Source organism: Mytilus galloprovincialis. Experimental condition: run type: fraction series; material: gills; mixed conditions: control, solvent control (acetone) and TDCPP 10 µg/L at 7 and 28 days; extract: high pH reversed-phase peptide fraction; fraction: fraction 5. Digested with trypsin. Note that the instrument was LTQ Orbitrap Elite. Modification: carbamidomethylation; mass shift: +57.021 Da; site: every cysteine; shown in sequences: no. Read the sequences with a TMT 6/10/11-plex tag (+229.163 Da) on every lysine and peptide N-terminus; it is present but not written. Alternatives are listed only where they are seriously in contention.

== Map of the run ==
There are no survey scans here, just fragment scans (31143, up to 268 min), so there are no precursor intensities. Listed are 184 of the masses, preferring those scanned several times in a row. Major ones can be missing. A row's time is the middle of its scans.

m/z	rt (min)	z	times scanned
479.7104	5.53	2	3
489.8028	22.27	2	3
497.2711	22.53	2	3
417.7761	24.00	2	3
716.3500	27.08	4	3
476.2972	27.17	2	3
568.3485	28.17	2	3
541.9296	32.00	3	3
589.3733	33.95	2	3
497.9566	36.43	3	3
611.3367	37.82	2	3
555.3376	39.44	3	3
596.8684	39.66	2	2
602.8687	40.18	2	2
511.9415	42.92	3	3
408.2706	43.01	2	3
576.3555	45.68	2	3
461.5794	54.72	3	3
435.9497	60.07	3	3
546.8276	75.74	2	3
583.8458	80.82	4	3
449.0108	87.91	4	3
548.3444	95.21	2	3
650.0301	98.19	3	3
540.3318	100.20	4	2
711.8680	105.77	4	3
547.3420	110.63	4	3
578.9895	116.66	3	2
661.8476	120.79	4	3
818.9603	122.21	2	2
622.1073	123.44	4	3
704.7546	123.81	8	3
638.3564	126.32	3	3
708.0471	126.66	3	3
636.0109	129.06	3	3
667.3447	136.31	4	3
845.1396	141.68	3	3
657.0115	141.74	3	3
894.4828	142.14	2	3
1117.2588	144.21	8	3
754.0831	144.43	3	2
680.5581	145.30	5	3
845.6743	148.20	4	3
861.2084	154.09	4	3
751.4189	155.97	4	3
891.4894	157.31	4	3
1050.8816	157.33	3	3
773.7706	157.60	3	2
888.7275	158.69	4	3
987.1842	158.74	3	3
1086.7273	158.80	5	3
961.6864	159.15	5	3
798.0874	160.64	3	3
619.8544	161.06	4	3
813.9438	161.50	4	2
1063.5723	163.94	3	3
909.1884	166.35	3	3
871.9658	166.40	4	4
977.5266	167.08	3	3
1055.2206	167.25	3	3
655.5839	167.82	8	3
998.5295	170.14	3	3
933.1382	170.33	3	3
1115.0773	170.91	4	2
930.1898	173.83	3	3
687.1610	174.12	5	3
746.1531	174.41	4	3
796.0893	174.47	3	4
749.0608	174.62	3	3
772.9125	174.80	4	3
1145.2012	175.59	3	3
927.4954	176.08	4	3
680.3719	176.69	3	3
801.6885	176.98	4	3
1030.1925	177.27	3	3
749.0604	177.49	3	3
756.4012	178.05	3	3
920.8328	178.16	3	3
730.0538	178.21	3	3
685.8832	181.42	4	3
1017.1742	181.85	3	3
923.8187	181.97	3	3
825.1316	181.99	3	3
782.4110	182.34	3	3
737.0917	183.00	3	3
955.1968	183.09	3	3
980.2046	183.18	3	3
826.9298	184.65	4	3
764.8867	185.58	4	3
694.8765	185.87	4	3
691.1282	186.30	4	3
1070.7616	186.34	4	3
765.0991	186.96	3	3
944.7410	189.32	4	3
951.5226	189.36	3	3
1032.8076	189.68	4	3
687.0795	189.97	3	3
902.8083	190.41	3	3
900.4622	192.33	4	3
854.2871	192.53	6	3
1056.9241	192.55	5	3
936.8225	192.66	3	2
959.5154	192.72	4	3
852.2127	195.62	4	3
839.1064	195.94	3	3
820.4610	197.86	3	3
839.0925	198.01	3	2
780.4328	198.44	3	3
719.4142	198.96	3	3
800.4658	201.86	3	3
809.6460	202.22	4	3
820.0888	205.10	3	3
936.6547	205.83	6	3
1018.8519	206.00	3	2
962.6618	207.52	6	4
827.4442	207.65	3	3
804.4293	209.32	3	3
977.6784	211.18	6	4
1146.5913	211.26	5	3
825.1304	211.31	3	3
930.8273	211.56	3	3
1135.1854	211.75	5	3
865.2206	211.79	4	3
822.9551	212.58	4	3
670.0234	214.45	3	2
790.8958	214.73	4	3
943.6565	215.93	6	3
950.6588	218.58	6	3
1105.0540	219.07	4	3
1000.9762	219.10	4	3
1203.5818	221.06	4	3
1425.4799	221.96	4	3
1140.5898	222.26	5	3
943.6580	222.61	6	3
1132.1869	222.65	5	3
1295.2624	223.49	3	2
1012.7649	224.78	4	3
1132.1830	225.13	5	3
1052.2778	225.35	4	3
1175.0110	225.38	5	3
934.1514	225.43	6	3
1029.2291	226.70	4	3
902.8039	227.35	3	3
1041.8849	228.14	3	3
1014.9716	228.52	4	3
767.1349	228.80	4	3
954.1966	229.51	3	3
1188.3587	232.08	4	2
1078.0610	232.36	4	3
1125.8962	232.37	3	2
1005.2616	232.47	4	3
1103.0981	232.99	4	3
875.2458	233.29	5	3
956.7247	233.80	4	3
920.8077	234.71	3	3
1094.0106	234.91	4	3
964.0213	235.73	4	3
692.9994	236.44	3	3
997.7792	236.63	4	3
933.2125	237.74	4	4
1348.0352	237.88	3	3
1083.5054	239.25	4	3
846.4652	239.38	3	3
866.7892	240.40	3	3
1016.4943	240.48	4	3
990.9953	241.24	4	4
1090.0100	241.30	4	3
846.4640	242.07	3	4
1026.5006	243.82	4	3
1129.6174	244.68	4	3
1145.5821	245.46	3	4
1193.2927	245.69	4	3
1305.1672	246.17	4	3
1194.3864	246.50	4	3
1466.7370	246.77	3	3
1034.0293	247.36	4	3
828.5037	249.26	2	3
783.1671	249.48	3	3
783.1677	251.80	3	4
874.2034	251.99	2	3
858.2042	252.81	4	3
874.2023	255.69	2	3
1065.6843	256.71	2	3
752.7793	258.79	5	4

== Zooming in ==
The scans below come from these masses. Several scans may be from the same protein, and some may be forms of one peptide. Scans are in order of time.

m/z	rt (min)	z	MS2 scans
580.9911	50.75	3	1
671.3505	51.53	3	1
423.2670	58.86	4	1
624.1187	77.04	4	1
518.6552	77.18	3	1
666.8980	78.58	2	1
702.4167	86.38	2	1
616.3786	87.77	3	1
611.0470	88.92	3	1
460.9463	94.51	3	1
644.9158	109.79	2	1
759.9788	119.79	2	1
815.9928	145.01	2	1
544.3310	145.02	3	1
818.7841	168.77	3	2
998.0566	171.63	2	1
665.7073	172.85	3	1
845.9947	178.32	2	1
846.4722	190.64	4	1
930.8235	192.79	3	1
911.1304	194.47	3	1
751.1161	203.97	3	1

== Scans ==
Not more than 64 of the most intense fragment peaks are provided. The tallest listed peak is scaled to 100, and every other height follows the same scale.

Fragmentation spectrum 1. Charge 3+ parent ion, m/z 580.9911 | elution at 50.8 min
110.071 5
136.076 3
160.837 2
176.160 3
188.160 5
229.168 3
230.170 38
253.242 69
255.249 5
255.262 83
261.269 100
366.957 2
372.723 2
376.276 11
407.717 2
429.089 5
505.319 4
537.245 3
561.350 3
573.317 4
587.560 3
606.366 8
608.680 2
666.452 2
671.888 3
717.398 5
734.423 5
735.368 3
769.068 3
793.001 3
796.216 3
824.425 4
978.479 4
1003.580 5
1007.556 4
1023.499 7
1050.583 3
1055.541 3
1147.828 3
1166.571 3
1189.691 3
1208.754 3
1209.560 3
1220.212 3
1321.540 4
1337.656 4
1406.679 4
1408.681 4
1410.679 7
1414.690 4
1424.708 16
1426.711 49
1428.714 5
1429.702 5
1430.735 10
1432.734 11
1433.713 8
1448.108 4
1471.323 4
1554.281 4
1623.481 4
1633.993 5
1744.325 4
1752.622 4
Fragment ions: [(376.276, "y_1"), (505.319, "y_2"), (606.366, "y_3"), (734.423, "y_4"), (1023.499, "y_6"), (717.398, "y_4-NH3"), (230.170, "cleaved tag")]
Leading candidate: MKCEQTEK
Match confidence: 90%
Lower-ranked matches: none
From: Dynein light intermediate chain, axonemal (MGAL_10B056931, A0A8B6HSL7)

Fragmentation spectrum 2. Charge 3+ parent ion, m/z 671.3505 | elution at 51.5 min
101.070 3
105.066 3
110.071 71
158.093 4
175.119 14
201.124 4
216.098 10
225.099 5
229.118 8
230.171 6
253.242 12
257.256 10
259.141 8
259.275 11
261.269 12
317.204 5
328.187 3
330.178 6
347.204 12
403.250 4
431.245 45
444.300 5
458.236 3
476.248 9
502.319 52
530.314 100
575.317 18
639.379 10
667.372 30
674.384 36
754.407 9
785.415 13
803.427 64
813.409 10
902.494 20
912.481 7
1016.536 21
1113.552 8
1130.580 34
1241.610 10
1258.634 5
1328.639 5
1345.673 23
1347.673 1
Fragment ions: [(175.119, "y_1"), (347.204, "y_3"), (476.248, "y_4"), (575.317, "y_5"), (674.384, "y_6"), (803.427, "y_7"), (902.494, "y_8"), (1016.536, "y_9"), (1130.580, "y_10"), (1258.634, "y_11"), (1345.673, "y_12"), (317.204, "b_1"), (431.245, "b_2"), (530.314, "b_3"), (667.372, "b_4"), (754.407, "b_5"), (158.093, "y_1-NH3"), (259.141, "y_2-NH3"), (330.178, "y_3-NH3"), (458.236, "y_4-H2O"), (785.415, "y_7-H2O"), (1113.552, "y_10-NH3"), (1241.610, "y_11-NH3"), (1328.639, "y_12-NH3"), (403.250, "a_2"), (502.319, "a_3"), (639.379, "a_4"), (201.124, "internal-VE-CO"), (216.098, "internal-SQ"), (225.099, "internal-HS"), (229.118, "internal-VE"), (328.187, "internal-VEV"), (101.070, "imm(Q)"), (110.071, "imm(H)"), (230.171, "cleaved tag")]
Leading candidate: SNVHSQNNVEVVEATR
Match confidence: 99%
Lower-ranked matches: none
From: eIF4G (A0A140D2S1)

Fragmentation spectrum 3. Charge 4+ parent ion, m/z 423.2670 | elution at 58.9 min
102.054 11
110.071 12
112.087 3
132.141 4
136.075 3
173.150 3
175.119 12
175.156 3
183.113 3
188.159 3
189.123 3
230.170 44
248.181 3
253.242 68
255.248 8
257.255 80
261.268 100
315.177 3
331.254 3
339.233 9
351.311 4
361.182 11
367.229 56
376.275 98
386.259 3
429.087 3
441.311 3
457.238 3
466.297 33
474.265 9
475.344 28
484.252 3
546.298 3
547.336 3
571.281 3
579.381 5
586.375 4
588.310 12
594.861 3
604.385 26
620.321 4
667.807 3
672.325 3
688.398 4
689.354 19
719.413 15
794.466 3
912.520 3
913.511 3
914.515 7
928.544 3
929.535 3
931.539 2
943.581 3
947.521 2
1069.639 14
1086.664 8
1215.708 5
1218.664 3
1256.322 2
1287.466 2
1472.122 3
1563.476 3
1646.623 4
Fragment ions: [(376.275, "y_1"), (475.344, "y_2"), (604.385, "y_3"), (719.413, "y_4"), (947.521, "y_6"), (474.265, "y_6 2+"), (1086.664, "b_5"), (1215.708, "b_6"), (586.375, "y_3-H2O"), (1069.639, "b_5-NH3"), (102.054, "imm(E)"), (112.087, "imm(R-NH3)"), (230.170, "cleaved tag")]
Leading candidate: KRLDDEVK
Match confidence: 99%
Lower-ranked matches: none
From: Ribosome-binding protein 1 (MGAL_10B058790, A0A8B6CZE9)

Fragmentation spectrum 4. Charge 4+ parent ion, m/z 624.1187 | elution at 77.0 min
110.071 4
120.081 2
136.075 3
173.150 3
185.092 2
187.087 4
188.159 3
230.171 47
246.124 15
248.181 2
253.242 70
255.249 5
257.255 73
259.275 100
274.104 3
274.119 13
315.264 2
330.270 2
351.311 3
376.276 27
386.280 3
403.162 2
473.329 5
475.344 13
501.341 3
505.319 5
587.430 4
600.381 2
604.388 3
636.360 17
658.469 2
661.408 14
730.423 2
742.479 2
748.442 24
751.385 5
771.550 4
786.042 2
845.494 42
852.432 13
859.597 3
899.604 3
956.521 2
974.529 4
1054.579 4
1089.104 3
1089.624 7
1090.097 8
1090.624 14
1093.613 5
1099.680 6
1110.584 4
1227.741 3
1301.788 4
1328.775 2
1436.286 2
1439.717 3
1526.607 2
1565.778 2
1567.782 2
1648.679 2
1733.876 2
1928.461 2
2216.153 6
Fragment ions: [(376.276, "y_1"), (505.319, "y_2"), (636.360, "y_3"), (751.385, "y_4"), (852.432, "y_5"), (587.430, "b_1"), (658.469, "b_2"), (771.550, "b_3"), (386.280, "b_3 2+"), (899.604, "b_4"), (1099.680, "b_6"), (1227.741, "b_7"), (230.171, "cleaved tag")]
Leading candidate: KALQAEQGKTDMEK
Match confidence: 90%
Lower-ranked matches: none
From: Dynein light intermediate chain, axonemal (MGAL_10B056931, A0A8B6HSL7)

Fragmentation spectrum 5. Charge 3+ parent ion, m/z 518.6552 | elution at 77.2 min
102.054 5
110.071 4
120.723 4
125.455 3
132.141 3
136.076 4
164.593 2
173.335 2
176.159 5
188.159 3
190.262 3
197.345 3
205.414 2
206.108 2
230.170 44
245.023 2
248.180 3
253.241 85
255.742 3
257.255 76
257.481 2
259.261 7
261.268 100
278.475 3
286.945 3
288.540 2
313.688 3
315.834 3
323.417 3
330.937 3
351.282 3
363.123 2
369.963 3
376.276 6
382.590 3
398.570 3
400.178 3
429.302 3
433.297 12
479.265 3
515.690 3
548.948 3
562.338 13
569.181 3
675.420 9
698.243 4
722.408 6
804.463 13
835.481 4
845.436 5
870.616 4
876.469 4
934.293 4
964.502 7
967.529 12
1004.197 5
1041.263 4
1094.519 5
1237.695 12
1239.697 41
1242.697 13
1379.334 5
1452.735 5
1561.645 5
Fragment ions: [(376.276, "y_1"), (433.297, "y_2"), (562.338, "y_3"), (675.420, "y_4"), (804.463, "y_5"), (967.529, "y_6"), (102.054, "imm(E)"), (136.076, "imm(Y)"), (230.170, "cleaved tag")]
Leading candidate: KYEIEGK
Match confidence: 90%
Lower-ranked matches: none
From: UspA domain-containing protein (MGAL_10B012142, A0A8B6G5T5)

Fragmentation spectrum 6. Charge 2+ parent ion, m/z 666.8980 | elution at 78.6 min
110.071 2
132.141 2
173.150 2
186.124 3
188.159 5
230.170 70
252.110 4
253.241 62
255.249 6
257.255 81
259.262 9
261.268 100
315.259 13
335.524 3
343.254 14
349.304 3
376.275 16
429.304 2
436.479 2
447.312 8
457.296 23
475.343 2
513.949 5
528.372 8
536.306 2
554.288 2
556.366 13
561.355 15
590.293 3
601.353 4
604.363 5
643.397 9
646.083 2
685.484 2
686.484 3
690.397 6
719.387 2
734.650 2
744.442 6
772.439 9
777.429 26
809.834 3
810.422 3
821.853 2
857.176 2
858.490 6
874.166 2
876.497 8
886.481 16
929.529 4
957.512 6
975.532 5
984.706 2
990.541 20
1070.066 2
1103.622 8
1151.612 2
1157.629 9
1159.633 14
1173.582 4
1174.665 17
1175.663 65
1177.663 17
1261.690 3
Fragment ions: [(376.275, "y_1"), (447.312, "y_2"), (561.355, "y_3"), (690.397, "y_4"), (777.429, "y_5"), (876.497, "y_6"), (990.541, "y_7"), (343.254, "b_1"), (457.296, "b_2"), (556.366, "b_3"), (643.397, "b_4"), (772.439, "b_5"), (886.481, "b_6"), (957.512, "b_7"), (858.490, "y_6-H2O"), (315.259, "a_1"), (429.304, "a_2"), (528.372, "a_3"), (744.442, "a_5"), (929.529, "a_7"), (230.170, "cleaved tag")]
Leading candidate: LNVSENAK
Match confidence: 99%
Lower-ranked matches: none
From: Ribosome-binding protein 1 (MGAL_10B058790, A0A8B6CZE9)

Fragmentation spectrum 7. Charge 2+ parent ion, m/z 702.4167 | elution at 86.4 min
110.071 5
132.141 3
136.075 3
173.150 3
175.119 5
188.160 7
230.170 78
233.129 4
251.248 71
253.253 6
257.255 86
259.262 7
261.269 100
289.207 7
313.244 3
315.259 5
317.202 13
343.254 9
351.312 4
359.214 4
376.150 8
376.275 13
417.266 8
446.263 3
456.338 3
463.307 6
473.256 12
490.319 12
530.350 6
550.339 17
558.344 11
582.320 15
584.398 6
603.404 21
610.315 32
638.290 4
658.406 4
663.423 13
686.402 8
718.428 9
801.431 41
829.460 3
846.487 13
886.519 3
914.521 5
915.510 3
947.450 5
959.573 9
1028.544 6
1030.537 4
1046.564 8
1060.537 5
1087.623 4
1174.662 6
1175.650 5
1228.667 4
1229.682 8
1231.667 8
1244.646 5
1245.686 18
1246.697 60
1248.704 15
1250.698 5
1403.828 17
Fragment ions: [(376.275, "y_1"), (490.319, "y_2"), (603.404, "y_3"), (718.428, "y_4"), (846.487, "y_5"), (959.573, "y_6"), (1087.623, "y_7"), (317.202, "b_1"), (558.344, "b_3"), (686.402, "b_4"), (801.431, "b_5"), (914.521, "b_6"), (829.460, "y_5-NH3"), (289.207, "a_1"), (417.266, "a_2"), (530.350, "a_3"), (658.406, "a_4"), (886.519, "a_6"), (1403.828, "prec"), (230.170, "cleaved tag")]
Leading candidate: SQLQDLNK
Match confidence: 99%
Lower-ranked matches: none
From: Ribosome-binding protein 1 (MGAL_10B058790, A0A8B6CZE9)

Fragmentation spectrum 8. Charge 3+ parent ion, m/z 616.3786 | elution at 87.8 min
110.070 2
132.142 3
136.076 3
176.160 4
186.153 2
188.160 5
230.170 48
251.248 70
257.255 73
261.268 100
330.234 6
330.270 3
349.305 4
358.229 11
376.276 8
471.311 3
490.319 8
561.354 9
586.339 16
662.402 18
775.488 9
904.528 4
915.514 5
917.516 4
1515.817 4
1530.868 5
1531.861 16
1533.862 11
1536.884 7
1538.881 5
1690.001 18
Fragment ions: [(376.276, "y_1"), (490.319, "y_2"), (561.354, "y_3"), (662.402, "y_4"), (775.488, "y_5"), (904.528, "y_6"), (358.229, "b_1"), (471.311, "b_2"), (586.339, "b_3"), (330.234, "a_1"), (230.170, "cleaved tag")]
Leading candidate: QLDKEITANK
Match confidence: 99%
Lower-ranked matches: none
From: Ribosome-binding protein 1 (MGAL_10B058790, A0A8B6CZE9)

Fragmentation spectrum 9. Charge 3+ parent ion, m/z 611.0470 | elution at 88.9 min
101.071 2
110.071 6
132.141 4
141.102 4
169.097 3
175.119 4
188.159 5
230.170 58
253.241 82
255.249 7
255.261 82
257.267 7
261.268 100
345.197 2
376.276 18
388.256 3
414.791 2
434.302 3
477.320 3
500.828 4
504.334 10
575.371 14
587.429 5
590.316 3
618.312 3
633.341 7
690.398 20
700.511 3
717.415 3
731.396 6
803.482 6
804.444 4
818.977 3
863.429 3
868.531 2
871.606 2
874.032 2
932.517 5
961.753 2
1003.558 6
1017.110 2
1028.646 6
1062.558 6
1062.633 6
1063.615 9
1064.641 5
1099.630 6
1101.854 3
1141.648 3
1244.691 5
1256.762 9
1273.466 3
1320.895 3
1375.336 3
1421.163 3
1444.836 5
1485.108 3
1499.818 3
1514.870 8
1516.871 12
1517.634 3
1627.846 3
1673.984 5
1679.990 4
Fragment ions: [(376.276, "y_1"), (504.334, "y_2"), (575.371, "y_3"), (690.398, "y_4"), (803.482, "y_5"), (932.517, "y_6"), (1003.558, "y_7"), (587.429, "b_1"), (700.511, "b_2"), (414.791, "b_3 2+"), (1028.646, "b_5"), (1256.762, "b_7"), (101.071, "imm(Q)"), (230.170, "cleaved tag")]
Leading candidate: KLQAEIDAQK
Match confidence: 99%
Lower-ranked matches: none
From: Ribosome-binding protein 1 (MGAL_10B058790, A0A8B6CZE9)

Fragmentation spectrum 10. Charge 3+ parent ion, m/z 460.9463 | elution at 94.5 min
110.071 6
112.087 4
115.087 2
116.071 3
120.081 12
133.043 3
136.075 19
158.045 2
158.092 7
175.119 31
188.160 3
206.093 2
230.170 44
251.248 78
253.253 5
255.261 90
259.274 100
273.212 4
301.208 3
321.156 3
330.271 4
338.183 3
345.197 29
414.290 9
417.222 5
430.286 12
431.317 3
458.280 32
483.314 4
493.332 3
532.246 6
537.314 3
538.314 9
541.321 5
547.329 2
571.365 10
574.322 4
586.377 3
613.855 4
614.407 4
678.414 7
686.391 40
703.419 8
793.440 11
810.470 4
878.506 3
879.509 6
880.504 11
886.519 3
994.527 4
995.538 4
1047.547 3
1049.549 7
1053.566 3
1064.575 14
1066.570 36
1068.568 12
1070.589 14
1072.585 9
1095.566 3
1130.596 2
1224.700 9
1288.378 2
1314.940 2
Fragment ions: [(175.119, "y_1"), (338.183, "y_2"), (810.470, "y_4"), (345.197, "b_1"), (458.280, "b_2"), (571.365, "b_3"), (686.391, "b_4"), (158.092, "y_1-NH3"), (321.156, "y_2-NH3"), (678.414, "y_3-NH3"), (793.440, "y_4-NH3"), (430.286, "a_2"), (586.377, "internal-IDK"), (112.087, "imm(R-NH3)"), (136.075, "imm(Y)"), (230.170, "cleaved tag")]
Leading candidate: DLIDKYR
Match confidence: 95%
Lower-ranked matches: none
From: Sushi domain-containing protein (MGAL_10B008745, A0A8B6FV33)

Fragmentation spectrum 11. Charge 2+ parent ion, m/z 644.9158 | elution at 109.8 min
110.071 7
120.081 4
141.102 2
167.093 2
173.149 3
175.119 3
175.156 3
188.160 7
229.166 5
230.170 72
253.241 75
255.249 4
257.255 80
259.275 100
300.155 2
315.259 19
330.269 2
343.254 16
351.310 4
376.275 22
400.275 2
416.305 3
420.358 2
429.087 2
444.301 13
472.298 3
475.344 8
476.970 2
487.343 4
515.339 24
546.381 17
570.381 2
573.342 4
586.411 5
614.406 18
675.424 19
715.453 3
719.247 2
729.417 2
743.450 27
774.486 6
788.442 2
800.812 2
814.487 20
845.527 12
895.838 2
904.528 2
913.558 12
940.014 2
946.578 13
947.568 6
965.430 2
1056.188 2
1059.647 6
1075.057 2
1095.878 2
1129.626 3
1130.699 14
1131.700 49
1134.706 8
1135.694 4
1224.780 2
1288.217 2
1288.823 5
Fragment ions: [(376.275, "y_1"), (475.344, "y_2"), (546.381, "y_3"), (675.424, "y_4"), (774.486, "y_5"), (845.527, "y_6"), (946.578, "y_7"), (343.254, "b_1"), (444.301, "b_2"), (515.339, "b_3"), (614.406, "b_4"), (743.450, "b_5"), (814.487, "b_6"), (913.558, "b_7"), (315.259, "a_1"), (416.305, "a_2"), (487.343, "a_3"), (586.411, "a_4"), (715.453, "a_5"), (1288.823, "prec"), (300.155, "internal-AVE"), (230.170, "cleaved tag")]
Leading candidate: LTAVEAVK
Match confidence: 99%
Lower-ranked matches: none
From: ATPase family AAA domain-containing protein 3A/B (MGAL_10B032973, A0A8B6EWB3)

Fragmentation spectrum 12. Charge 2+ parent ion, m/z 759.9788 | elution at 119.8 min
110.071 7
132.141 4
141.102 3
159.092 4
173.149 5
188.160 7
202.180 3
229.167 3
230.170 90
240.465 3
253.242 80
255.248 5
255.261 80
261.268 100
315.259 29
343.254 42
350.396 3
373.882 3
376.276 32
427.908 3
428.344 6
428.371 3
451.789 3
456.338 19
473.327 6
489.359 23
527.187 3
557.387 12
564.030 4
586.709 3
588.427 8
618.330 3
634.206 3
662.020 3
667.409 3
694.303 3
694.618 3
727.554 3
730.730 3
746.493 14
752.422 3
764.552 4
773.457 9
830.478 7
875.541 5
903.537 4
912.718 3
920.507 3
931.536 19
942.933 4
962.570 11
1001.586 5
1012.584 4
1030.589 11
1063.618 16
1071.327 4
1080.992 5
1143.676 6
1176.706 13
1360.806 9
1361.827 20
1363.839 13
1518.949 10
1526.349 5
Fragment ions: [(376.276, "y_1"), (489.359, "y_2"), (588.427, "y_3"), (746.493, "y_5"), (875.541, "y_6"), (962.570, "y_7"), (1063.618, "y_8"), (1176.706, "y_9"), (343.254, "b_1"), (456.338, "b_2"), (557.387, "b_3"), (773.457, "b_5"), (830.478, "b_6"), (931.536, "b_7"), (1030.589, "b_8"), (1143.676, "b_9"), (1012.584, "b_8-H2O"), (315.259, "a_1"), (428.344, "a_2"), (903.537, "a_7"), (1518.949, "prec"), (230.170, "cleaved tag")]
Leading candidate: IITSEGTVIK
Match confidence: 99%
Lower-ranked matches: none
From: Sperm-associated antigen 17 (MGAL_10B059837, A0A8B6EU46)

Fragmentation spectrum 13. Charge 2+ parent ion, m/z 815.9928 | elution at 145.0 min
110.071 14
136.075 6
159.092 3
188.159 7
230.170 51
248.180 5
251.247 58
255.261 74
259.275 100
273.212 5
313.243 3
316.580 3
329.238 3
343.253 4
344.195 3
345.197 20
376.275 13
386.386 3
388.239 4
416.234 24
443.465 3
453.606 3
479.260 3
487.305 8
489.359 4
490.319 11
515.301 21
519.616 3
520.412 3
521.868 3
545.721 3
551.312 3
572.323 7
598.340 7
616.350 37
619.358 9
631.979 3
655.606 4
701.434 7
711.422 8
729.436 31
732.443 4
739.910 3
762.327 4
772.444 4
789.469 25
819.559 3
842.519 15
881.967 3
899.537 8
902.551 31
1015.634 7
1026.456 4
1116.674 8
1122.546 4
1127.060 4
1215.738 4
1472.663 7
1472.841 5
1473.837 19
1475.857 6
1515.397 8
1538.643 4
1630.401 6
Fragment ions: [(376.275, "y_1"), (490.319, "y_2"), (619.358, "y_3"), (732.443, "y_4"), (789.469, "y_5"), (902.551, "y_6"), (1015.634, "y_7"), (1116.674, "y_8"), (345.197, "b_1"), (416.234, "b_2"), (515.301, "b_3"), (616.350, "b_4"), (729.436, "b_5"), (842.519, "b_6"), (899.537, "b_7"), (772.444, "y_5-NH3"), (598.340, "b_4-H2O"), (711.422, "b_5-H2O"), (388.239, "a_2"), (487.305, "a_3"), (230.170, "cleaved tag")]
Leading candidate: DAVTIIGLENK
Match confidence: 99%
Lower-ranked matches: none
From: Sushi domain-containing protein (MGAL_10B008745, A0A8B6FV33)

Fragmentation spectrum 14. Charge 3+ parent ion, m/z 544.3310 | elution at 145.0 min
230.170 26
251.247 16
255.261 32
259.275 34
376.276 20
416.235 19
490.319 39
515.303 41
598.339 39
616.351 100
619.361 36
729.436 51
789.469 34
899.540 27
Same neutral mass as scan 13, in a different charge state and at about the same time. Recurring here: that scan's b_3, b_4, b_5, b_7, y_1, y_2, y_3 and y_5.
Fragment ions: [(376.276, "y_1"), (490.319, "y_2"), (619.361, "y_3"), (789.469, "y_5"), (416.235, "b_2"), (515.303, "b_3"), (616.351, "b_4"), (729.436, "b_5"), (899.540, "b_7"), (598.339, "b_4-H2O"), (230.170, "cleaved tag")]
Leading candidate: DAVTIIGLENK
Match confidence: 99%
Lower-ranked matches: none
From: Sushi domain-containing protein (MGAL_10B008745, A0A8B6FV33)

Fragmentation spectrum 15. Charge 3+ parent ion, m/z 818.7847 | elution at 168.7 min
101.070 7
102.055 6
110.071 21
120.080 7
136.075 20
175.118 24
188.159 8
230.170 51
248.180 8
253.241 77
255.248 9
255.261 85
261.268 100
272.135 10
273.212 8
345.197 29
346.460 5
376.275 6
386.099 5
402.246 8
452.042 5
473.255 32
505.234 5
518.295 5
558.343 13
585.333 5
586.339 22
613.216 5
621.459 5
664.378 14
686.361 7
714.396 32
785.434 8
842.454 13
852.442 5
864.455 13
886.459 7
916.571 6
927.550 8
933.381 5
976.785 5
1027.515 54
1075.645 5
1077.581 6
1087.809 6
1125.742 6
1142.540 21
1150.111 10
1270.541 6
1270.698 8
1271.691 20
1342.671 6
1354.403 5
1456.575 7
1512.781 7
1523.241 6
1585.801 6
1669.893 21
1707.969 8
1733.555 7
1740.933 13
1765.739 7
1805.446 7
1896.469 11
Fragment ions: [(175.118, "y_1"), (402.246, "y_3"), (664.378, "y_5"), (864.455, "y_7"), (1027.515, "y_8"), (1142.540, "y_9"), (1669.893, "y_12"), (1740.933, "y_13"), (345.197, "b_1"), (473.255, "b_2"), (586.339, "b_3"), (714.396, "b_4"), (785.434, "b_5"), (842.454, "b_6"), (272.135, "y_2-NH3"), (558.343, "a_3"), (101.070, "imm(Q)"), (102.055, "imm(E)"), (136.075, "imm(Y)"), (230.170, "cleaved tag")]
Leading candidate: DQLQAGLKDYAEYVINR
Match confidence: 99%
Lower-ranked matches: none
From: Sperm-associated antigen 17 (MGAL_10B059837, A0A8B6EU46)

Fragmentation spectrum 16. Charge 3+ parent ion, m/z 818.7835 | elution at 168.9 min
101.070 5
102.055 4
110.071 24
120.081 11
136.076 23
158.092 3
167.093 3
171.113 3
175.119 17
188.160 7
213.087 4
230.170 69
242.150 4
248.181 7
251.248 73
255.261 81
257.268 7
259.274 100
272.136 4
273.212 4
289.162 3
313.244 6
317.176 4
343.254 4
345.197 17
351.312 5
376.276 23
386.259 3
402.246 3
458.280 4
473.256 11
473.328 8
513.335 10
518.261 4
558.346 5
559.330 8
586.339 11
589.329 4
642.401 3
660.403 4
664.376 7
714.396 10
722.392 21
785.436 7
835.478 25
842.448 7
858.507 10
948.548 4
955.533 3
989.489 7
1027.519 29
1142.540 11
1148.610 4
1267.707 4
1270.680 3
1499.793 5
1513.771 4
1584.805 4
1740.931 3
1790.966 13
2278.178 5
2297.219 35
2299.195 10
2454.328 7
Same precursor as scan 15 and at about the same time. Recurring here: that scan's b_5, b_6, y_1, y_3, y_5, y_8, y_9 and y_13.
Fragment ions: [(175.119, "y_1"), (289.162, "y_2"), (402.246, "y_3"), (664.376, "y_5"), (1027.519, "y_8"), (1142.540, "y_9"), (1499.793, "y_10"), (1740.931, "y_13"), (345.197, "b_1"), (473.256, "b_2"), (586.339, "b_3"), (714.396, "b_4"), (785.436, "b_5"), (842.448, "b_6"), (955.533, "b_7"), (1790.966, "b_12"), (158.092, "y_1-NH3"), (272.136, "y_2-NH3"), (558.346, "a_3"), (2454.328, "prec"), (242.150, "internal-AGL"), (101.070, "imm(Q)"), (102.055, "imm(E)"), (136.076, "imm(Y)"), (230.170, "cleaved tag")]
Leading candidate: DQLQAGLKDYAEYVINR
Match confidence: 99%
Lower-ranked matches: none
From: Sperm-associated antigen 17 (MGAL_10B059837, A0A8B6EU46)

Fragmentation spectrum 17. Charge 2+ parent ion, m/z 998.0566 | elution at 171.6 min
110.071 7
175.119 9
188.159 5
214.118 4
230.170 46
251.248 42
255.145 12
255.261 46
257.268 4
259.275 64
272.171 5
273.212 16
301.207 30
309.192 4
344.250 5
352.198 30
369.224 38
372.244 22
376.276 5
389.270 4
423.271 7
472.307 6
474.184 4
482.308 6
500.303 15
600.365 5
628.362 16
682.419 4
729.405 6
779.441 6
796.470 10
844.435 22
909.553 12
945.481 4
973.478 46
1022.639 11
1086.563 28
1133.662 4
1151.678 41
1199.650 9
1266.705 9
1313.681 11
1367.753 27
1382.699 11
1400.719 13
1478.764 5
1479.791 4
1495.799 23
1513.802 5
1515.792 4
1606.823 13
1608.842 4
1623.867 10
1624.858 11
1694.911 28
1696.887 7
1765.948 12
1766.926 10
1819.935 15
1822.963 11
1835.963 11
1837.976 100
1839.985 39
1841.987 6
Fragment ions: [(175.119, "y_1"), (272.171, "y_2"), (369.224, "y_3"), (482.308, "y_4"), (682.419, "y_6"), (796.470, "y_7"), (909.553, "y_8"), (1022.639, "y_9"), (1151.678, "y_10"), (1266.705, "y_11"), (1367.753, "y_12"), (1495.799, "y_13"), (1623.867, "y_14"), (1694.911, "y_15"), (301.207, "b_1"), (372.244, "b_2"), (500.303, "b_3"), (628.362, "b_4"), (729.405, "b_5"), (844.435, "b_6"), (973.478, "b_7"), (1086.563, "b_8"), (1199.650, "b_9"), (1313.681, "b_10"), (1400.719, "b_11"), (1513.802, "b_12"), (255.145, "y_2-NH3"), (352.198, "y_3-NH3"), (779.441, "y_7-NH3"), (1133.662, "y_10-H2O"), (1382.699, "b_11-H2O"), (273.212, "a_1"), (344.250, "a_2"), (472.307, "a_3"), (600.365, "a_4"), (945.481, "a_7"), (474.184, "internal-QTDE"), (230.170, "cleaved tag"), (1624.858, "y_14 M+1")]
Leading candidate: AAQQTDEILNSILPPR
Match confidence: 99%
Lower-ranked matches: none
From: Dynein light intermediate chain, axonemal (MGAL_10B056931, A0A8B6HSL7)

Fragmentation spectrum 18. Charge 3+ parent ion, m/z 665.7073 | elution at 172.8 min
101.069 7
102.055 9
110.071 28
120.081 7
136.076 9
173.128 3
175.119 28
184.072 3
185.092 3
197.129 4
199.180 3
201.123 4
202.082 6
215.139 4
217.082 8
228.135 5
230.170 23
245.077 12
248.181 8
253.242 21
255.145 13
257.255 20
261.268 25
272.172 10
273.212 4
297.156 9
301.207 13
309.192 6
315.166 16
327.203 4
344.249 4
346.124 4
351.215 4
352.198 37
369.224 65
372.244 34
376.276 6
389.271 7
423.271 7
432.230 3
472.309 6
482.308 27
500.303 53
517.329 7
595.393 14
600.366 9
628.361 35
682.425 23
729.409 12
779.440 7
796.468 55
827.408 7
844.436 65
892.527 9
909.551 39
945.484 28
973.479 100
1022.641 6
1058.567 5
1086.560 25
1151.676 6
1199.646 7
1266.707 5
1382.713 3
The same neutral mass as scan 17, at another charge. The peaks in common include scan 17's y_3, y_4, y_6, y_7, y_8, y_9, y_10 and y_11.
Fragment ions: [(175.119, "y_1"), (272.172, "y_2"), (369.224, "y_3"), (482.308, "y_4"), (595.393, "y_5"), (682.425, "y_6"), (796.468, "y_7"), (909.551, "y_8"), (1022.641, "y_9"), (1151.676, "y_10"), (1266.707, "y_11"), (301.207, "b_1"), (372.244, "b_2"), (500.303, "b_3"), (628.361, "b_4"), (729.409, "b_5"), (844.436, "b_6"), (973.479, "b_7"), (1086.560, "b_8"), (1199.646, "b_9"), (255.145, "y_2-NH3"), (351.215, "y_3-H2O"), (352.198, "y_3-NH3"), (779.440, "y_7-NH3"), (892.527, "y_8-NH3"), (827.408, "b_6-NH3"), (1382.713, "b_11-H2O"), (273.212, "a_1"), (344.249, "a_2"), (472.309, "a_3"), (600.366, "a_4"), (945.484, "a_7"), (1058.567, "a_8"), (173.128, "internal-SI-CO"), (184.072, "internal-NS-H2O"), (201.123, "internal-SI"), (202.082, "internal-NS"), (217.082, "internal-TD"), (228.135, "internal-LN"), (245.077, "internal-DE"), (297.156, "internal-LNS-H2O"), (315.166, "internal-LNS"), (346.124, "internal-TDE"), (102.055, "imm(E)"), (230.170, "cleaved tag")]
Leading candidate: AAQQTDEILNSILPPR
Match confidence: 99%
Lower-ranked matches: none
From: Dynein light intermediate chain, axonemal (MGAL_10B056931, A0A8B6HSL7)

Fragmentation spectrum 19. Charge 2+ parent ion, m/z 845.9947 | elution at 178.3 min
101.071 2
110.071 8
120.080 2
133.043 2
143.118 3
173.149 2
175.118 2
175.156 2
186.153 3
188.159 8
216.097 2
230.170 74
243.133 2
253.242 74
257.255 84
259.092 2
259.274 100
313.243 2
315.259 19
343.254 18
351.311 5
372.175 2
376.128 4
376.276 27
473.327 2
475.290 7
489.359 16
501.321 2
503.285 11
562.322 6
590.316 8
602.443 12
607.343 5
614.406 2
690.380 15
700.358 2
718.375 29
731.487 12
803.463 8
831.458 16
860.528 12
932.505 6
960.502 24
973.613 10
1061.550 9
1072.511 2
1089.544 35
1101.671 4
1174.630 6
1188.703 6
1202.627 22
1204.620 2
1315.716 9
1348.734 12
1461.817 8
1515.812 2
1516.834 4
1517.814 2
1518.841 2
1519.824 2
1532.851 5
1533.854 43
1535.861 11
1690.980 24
Fragment ions: [(376.276, "y_1"), (489.359, "y_2"), (602.443, "y_3"), (731.487, "y_4"), (860.528, "y_5"), (973.613, "y_6"), (1101.671, "y_7"), (1188.703, "y_8"), (1348.734, "y_9"), (343.254, "b_1"), (503.285, "b_2"), (590.316, "b_3"), (718.375, "b_4"), (831.458, "b_5"), (960.502, "b_6"), (1089.544, "b_7"), (1202.627, "b_8"), (1315.716, "b_9"), (700.358, "b_4-H2O"), (1072.511, "b_7-NH3"), (315.259, "a_1"), (475.290, "a_2"), (562.322, "a_3"), (690.380, "a_4"), (803.463, "a_5"), (932.505, "a_6"), (1061.550, "a_7"), (1174.630, "a_8"), (1690.980, "prec"), (372.175, "internal-LEE"), (376.128, "internal-CSQ"), (101.071, "imm(Q)"), (133.043, "imm(C(cam))"), (230.170, "cleaved tag")]
Leading candidate: LCSQLEELLK
Match confidence: 99%
Lower-ranked matches: none
From: UspA domain-containing protein (MGAL_10B012142, A0A8B6G5T5)

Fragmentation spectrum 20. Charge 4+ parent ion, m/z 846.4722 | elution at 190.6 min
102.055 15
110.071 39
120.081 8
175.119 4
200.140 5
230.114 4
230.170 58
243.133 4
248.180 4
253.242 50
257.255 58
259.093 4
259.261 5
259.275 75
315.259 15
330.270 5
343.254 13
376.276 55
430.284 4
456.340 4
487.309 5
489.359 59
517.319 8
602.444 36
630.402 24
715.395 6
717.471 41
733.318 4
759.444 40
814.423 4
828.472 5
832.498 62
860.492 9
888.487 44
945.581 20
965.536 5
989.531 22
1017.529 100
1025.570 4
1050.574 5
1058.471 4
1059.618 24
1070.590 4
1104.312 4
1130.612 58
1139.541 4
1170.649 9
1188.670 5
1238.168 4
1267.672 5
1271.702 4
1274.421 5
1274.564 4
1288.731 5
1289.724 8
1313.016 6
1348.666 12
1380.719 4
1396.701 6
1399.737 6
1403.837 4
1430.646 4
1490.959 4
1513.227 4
Fragment ions: [(376.276, "y_1"), (489.359, "y_2"), (602.444, "y_3"), (717.471, "y_4"), (832.498, "y_5"), (945.581, "y_6"), (1059.618, "y_7"), (1288.731, "y_9"), (343.254, "b_1"), (430.284, "b_2"), (517.319, "b_3"), (630.402, "b_4"), (759.444, "b_5"), (888.487, "b_6"), (1017.529, "b_7"), (1130.612, "b_8"), (1267.672, "b_9"), (1170.649, "y_8-NH3"), (1271.702, "y_9-NH3"), (315.259, "a_1"), (860.492, "a_6"), (989.531, "a_7"), (230.114, "internal-TQ"), (243.133, "internal-LE"), (259.093, "internal-EE"), (487.309, "internal-EK"), (715.395, "internal-EKNN"), (102.055, "imm(E)"), (110.071, "imm(H)"), (230.170, "cleaved tag")]
Leading candidate: ISSLEEELHEKNNITQNLDDLLK
Match confidence: 99%
Lower-ranked matches: none
From: Ribosome-binding protein 1 (MGAL_10B058790, A0A8B6CZE9)

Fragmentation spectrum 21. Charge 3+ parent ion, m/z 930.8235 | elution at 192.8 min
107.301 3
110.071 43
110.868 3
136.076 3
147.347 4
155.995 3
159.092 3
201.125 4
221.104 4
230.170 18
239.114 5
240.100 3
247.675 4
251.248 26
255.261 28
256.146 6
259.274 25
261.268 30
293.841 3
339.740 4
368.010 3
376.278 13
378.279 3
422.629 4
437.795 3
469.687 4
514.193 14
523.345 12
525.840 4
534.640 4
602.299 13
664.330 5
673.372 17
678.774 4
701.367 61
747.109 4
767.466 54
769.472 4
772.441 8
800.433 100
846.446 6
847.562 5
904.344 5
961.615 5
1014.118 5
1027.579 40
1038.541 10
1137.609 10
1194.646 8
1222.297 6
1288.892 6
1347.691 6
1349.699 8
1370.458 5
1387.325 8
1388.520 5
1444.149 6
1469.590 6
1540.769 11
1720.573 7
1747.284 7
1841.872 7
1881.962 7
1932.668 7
Fragment ions: [(376.278, "y_1"), (523.345, "y_2"), (767.466, "y_4"), (1027.579, "y_6"), (1540.769, "y_10"), (602.299, "b_4"), (701.367, "b_5"), (800.433, "b_6"), (1038.541, "b_8"), (1137.609, "b_9"), (673.372, "a_5"), (772.441, "a_6"), (201.125, "internal-TV"), (221.104, "internal-HT-H2O"), (239.114, "internal-HT"), (514.193, "internal-PWDD"), (110.071, "imm(H)"), (136.076, "imm(Y)"), (159.092, "imm(W)"), (230.170, "cleaved tag")]
Leading candidate: EGEGVVHTVIPWDDPYPFFK
Match confidence: 99%
Lower-ranked matches: none
From: Sperm-associated antigen 17 (MGAL_10B059837, A0A8B6EU46)

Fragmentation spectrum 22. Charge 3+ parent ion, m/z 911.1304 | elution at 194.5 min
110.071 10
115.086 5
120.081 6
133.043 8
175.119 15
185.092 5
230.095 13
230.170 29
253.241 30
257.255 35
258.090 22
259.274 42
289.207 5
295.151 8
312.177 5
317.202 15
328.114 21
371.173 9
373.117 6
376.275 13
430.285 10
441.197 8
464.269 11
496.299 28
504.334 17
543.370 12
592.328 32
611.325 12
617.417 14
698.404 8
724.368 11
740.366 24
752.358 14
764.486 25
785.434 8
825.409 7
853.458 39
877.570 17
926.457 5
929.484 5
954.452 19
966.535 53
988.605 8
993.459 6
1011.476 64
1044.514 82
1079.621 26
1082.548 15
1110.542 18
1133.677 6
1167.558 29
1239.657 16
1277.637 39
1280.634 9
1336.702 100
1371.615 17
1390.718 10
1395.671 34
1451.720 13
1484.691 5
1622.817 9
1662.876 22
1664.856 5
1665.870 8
Fragment ions: [(175.119, "y_1"), (312.177, "y_2"), (496.299, "y_4"), (611.325, "y_5"), (740.366, "y_6"), (853.458, "y_7"), (966.535, "y_8"), (1079.621, "y_9"), (1239.657, "y_10"), (1336.702, "y_11"), (1451.720, "y_12"), (317.202, "b_1"), (464.269, "b_2"), (592.328, "b_3"), (752.358, "b_4"), (954.452, "b_6"), (1011.476, "b_7"), (1110.542, "b_8"), (1167.558, "b_9"), (1395.671, "b_11"), (295.151, "y_2-NH3"), (993.459, "b_7-H2O"), (289.207, "a_1"), (724.368, "a_4"), (926.457, "a_6"), (1082.548, "a_8"), (230.095, "internal-PC-CO"), (258.090, "internal-PC"), (371.173, "internal-PCI"), (373.117, "internal-DPC"), (110.071, "imm(H)"), (120.081, "imm(F)"), (133.043, "imm(C(cam))"), (230.170, "cleaved tag")]
Leading candidate: SFQCTTGVGLDPCILLEDAIHR
Match confidence: 99%
Lower-ranked matches: none
From: Phosphotransferase (MGAL_10B045556, A0A8B6HFQ5)

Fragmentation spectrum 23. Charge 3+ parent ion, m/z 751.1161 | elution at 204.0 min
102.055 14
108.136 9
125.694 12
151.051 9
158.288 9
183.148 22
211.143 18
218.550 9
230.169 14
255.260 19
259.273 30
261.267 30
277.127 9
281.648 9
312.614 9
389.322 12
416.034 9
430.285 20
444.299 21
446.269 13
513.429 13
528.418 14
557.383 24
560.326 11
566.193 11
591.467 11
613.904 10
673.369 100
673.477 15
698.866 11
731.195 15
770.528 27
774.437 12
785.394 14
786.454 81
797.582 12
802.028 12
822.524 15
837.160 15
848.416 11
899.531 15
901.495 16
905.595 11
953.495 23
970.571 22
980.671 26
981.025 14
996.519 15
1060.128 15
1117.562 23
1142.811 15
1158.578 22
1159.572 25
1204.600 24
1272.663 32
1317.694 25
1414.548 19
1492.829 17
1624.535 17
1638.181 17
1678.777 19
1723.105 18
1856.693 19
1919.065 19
Fragment ions: [(673.477, "y_4"), (770.528, "y_5"), (980.671, "y_7"), (444.299, "b_2"), (557.383, "b_3"), (786.454, "b_5"), (1158.578, "b_8"), (430.285, "y_2-NH3"), (102.055, "imm(E)"), (230.169, "cleaved tag"), (1159.572, "b_8 M+1")]
Leading candidate: TILDNNEEIPLPLLAK
Match confidence: 90%
Lower-ranked matches: none
From: Sperm-associated antigen 17 (MGAL_10B059837, A0A8B6EU46)

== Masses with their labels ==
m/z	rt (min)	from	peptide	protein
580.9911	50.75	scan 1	MKCEQTEK	Dynein light intermediate chain, axonemal (A0A8B6HSL7)
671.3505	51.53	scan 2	SNVHSQNNVEVVEATR	eIF4G (A0A140D2S1)
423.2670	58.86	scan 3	KRLDDEVK	Ribosome-binding protein 1 (A0A8B6CZE9)
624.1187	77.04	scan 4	KALQAEQGKTDMEK	Dynein light intermediate chain, axonemal (A0A8B6HSL7)
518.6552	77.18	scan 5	KYEIEGK	UspA domain-containing protein (A0A8B6G5T5)
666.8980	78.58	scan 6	LNVSENAK	Ribosome-binding protein 1 (A0A8B6CZE9)
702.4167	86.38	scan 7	SQLQDLNK	Ribosome-binding protein 1 (A0A8B6CZE9)
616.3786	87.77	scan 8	QLDKEITANK	Ribosome-binding protein 1 (A0A8B6CZE9)
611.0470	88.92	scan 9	KLQAEIDAQK	Ribosome-binding protein 1 (A0A8B6CZE9)
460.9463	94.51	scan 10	DLIDKYR	Sushi domain-containing protein (A0A8B6FV33)
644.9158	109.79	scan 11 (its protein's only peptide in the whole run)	LTAVEAVK	ATPase family AAA domain-containing protein 3A/B (A0A8B6EWB3) (rests on one peptide)
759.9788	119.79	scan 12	IITSEGTVIK	Sperm-associated antigen 17 (A0A8B6EU46)
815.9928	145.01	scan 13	DAVTIIGLENK	Sushi domain-containing protein (A0A8B6FV33)
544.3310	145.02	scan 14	DAVTIIGLENK	Sushi domain-containing protein (A0A8B6FV33)
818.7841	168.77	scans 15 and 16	DQLQAGLKDYAEYVINR	Sperm-associated antigen 17 (A0A8B6EU46)
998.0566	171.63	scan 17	AAQQTDEILNSILPPR	Dynein light intermediate chain, axonemal (A0A8B6HSL7)
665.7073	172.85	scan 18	AAQQTDEILNSILPPR	Dynein light intermediate chain, axonemal (A0A8B6HSL7)
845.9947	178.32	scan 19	LCSQLEELLK	UspA domain-containing protein (A0A8B6G5T5)
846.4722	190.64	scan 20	ISSLEEELHEKNNITQNLDDLLK	Ribosome-binding protein 1 (A0A8B6CZE9)
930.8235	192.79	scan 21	EGEGVVHTVIPWDDPYPFFK	Sperm-associated antigen 17 (A0A8B6EU46)
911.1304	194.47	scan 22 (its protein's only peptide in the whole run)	SFQCTTGVGLDPCILLEDAIHR	Phosphotransferase (A0A8B6HFQ5) (rests on one peptide)
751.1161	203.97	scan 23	TILDNNEEIPLPLLAK	Sperm-associated antigen 17 (A0A8B6EU46)

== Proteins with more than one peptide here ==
- Scans 1, 4, 17 and 18: 3 peptides of Dynein light intermediate chain, axonemal (MGAL_10B056931, A0A8B6HSL7). These scans cover residues 60-75, 177-190 and 211-218 of its 258 residues.
- Scans 3, 6, 7, 8, 9 and 20: 6 peptides of Ribosome-binding protein 1 (MGAL_10B058790, A0A8B6CZE9). These scans cover residues 125-132, 197-204, 270-277, 404-413, 620-642 and 714-723 of its 745 residues.
- Scans 5 and 19: 2 peptides of UspA domain-containing protein (MGAL_10B012142, A0A8B6G5T5). These scans cover residues 55-71 of its 130 residues.
- Scans 10, 13 and 14: 2 peptides of Sushi domain-containing protein (MGAL_10B008745, A0A8B6FV33). These scans cover residues 30-47 of its 888 residues.
- Scans 12, 15, 16, 21 and 23: 4 peptides of Sperm-associated antigen 17 (MGAL_10B059837, A0A8B6EU46). These scans cover residues 105-120, 607-626, 1321-1330 and 1788-1804 of its 2310 residues.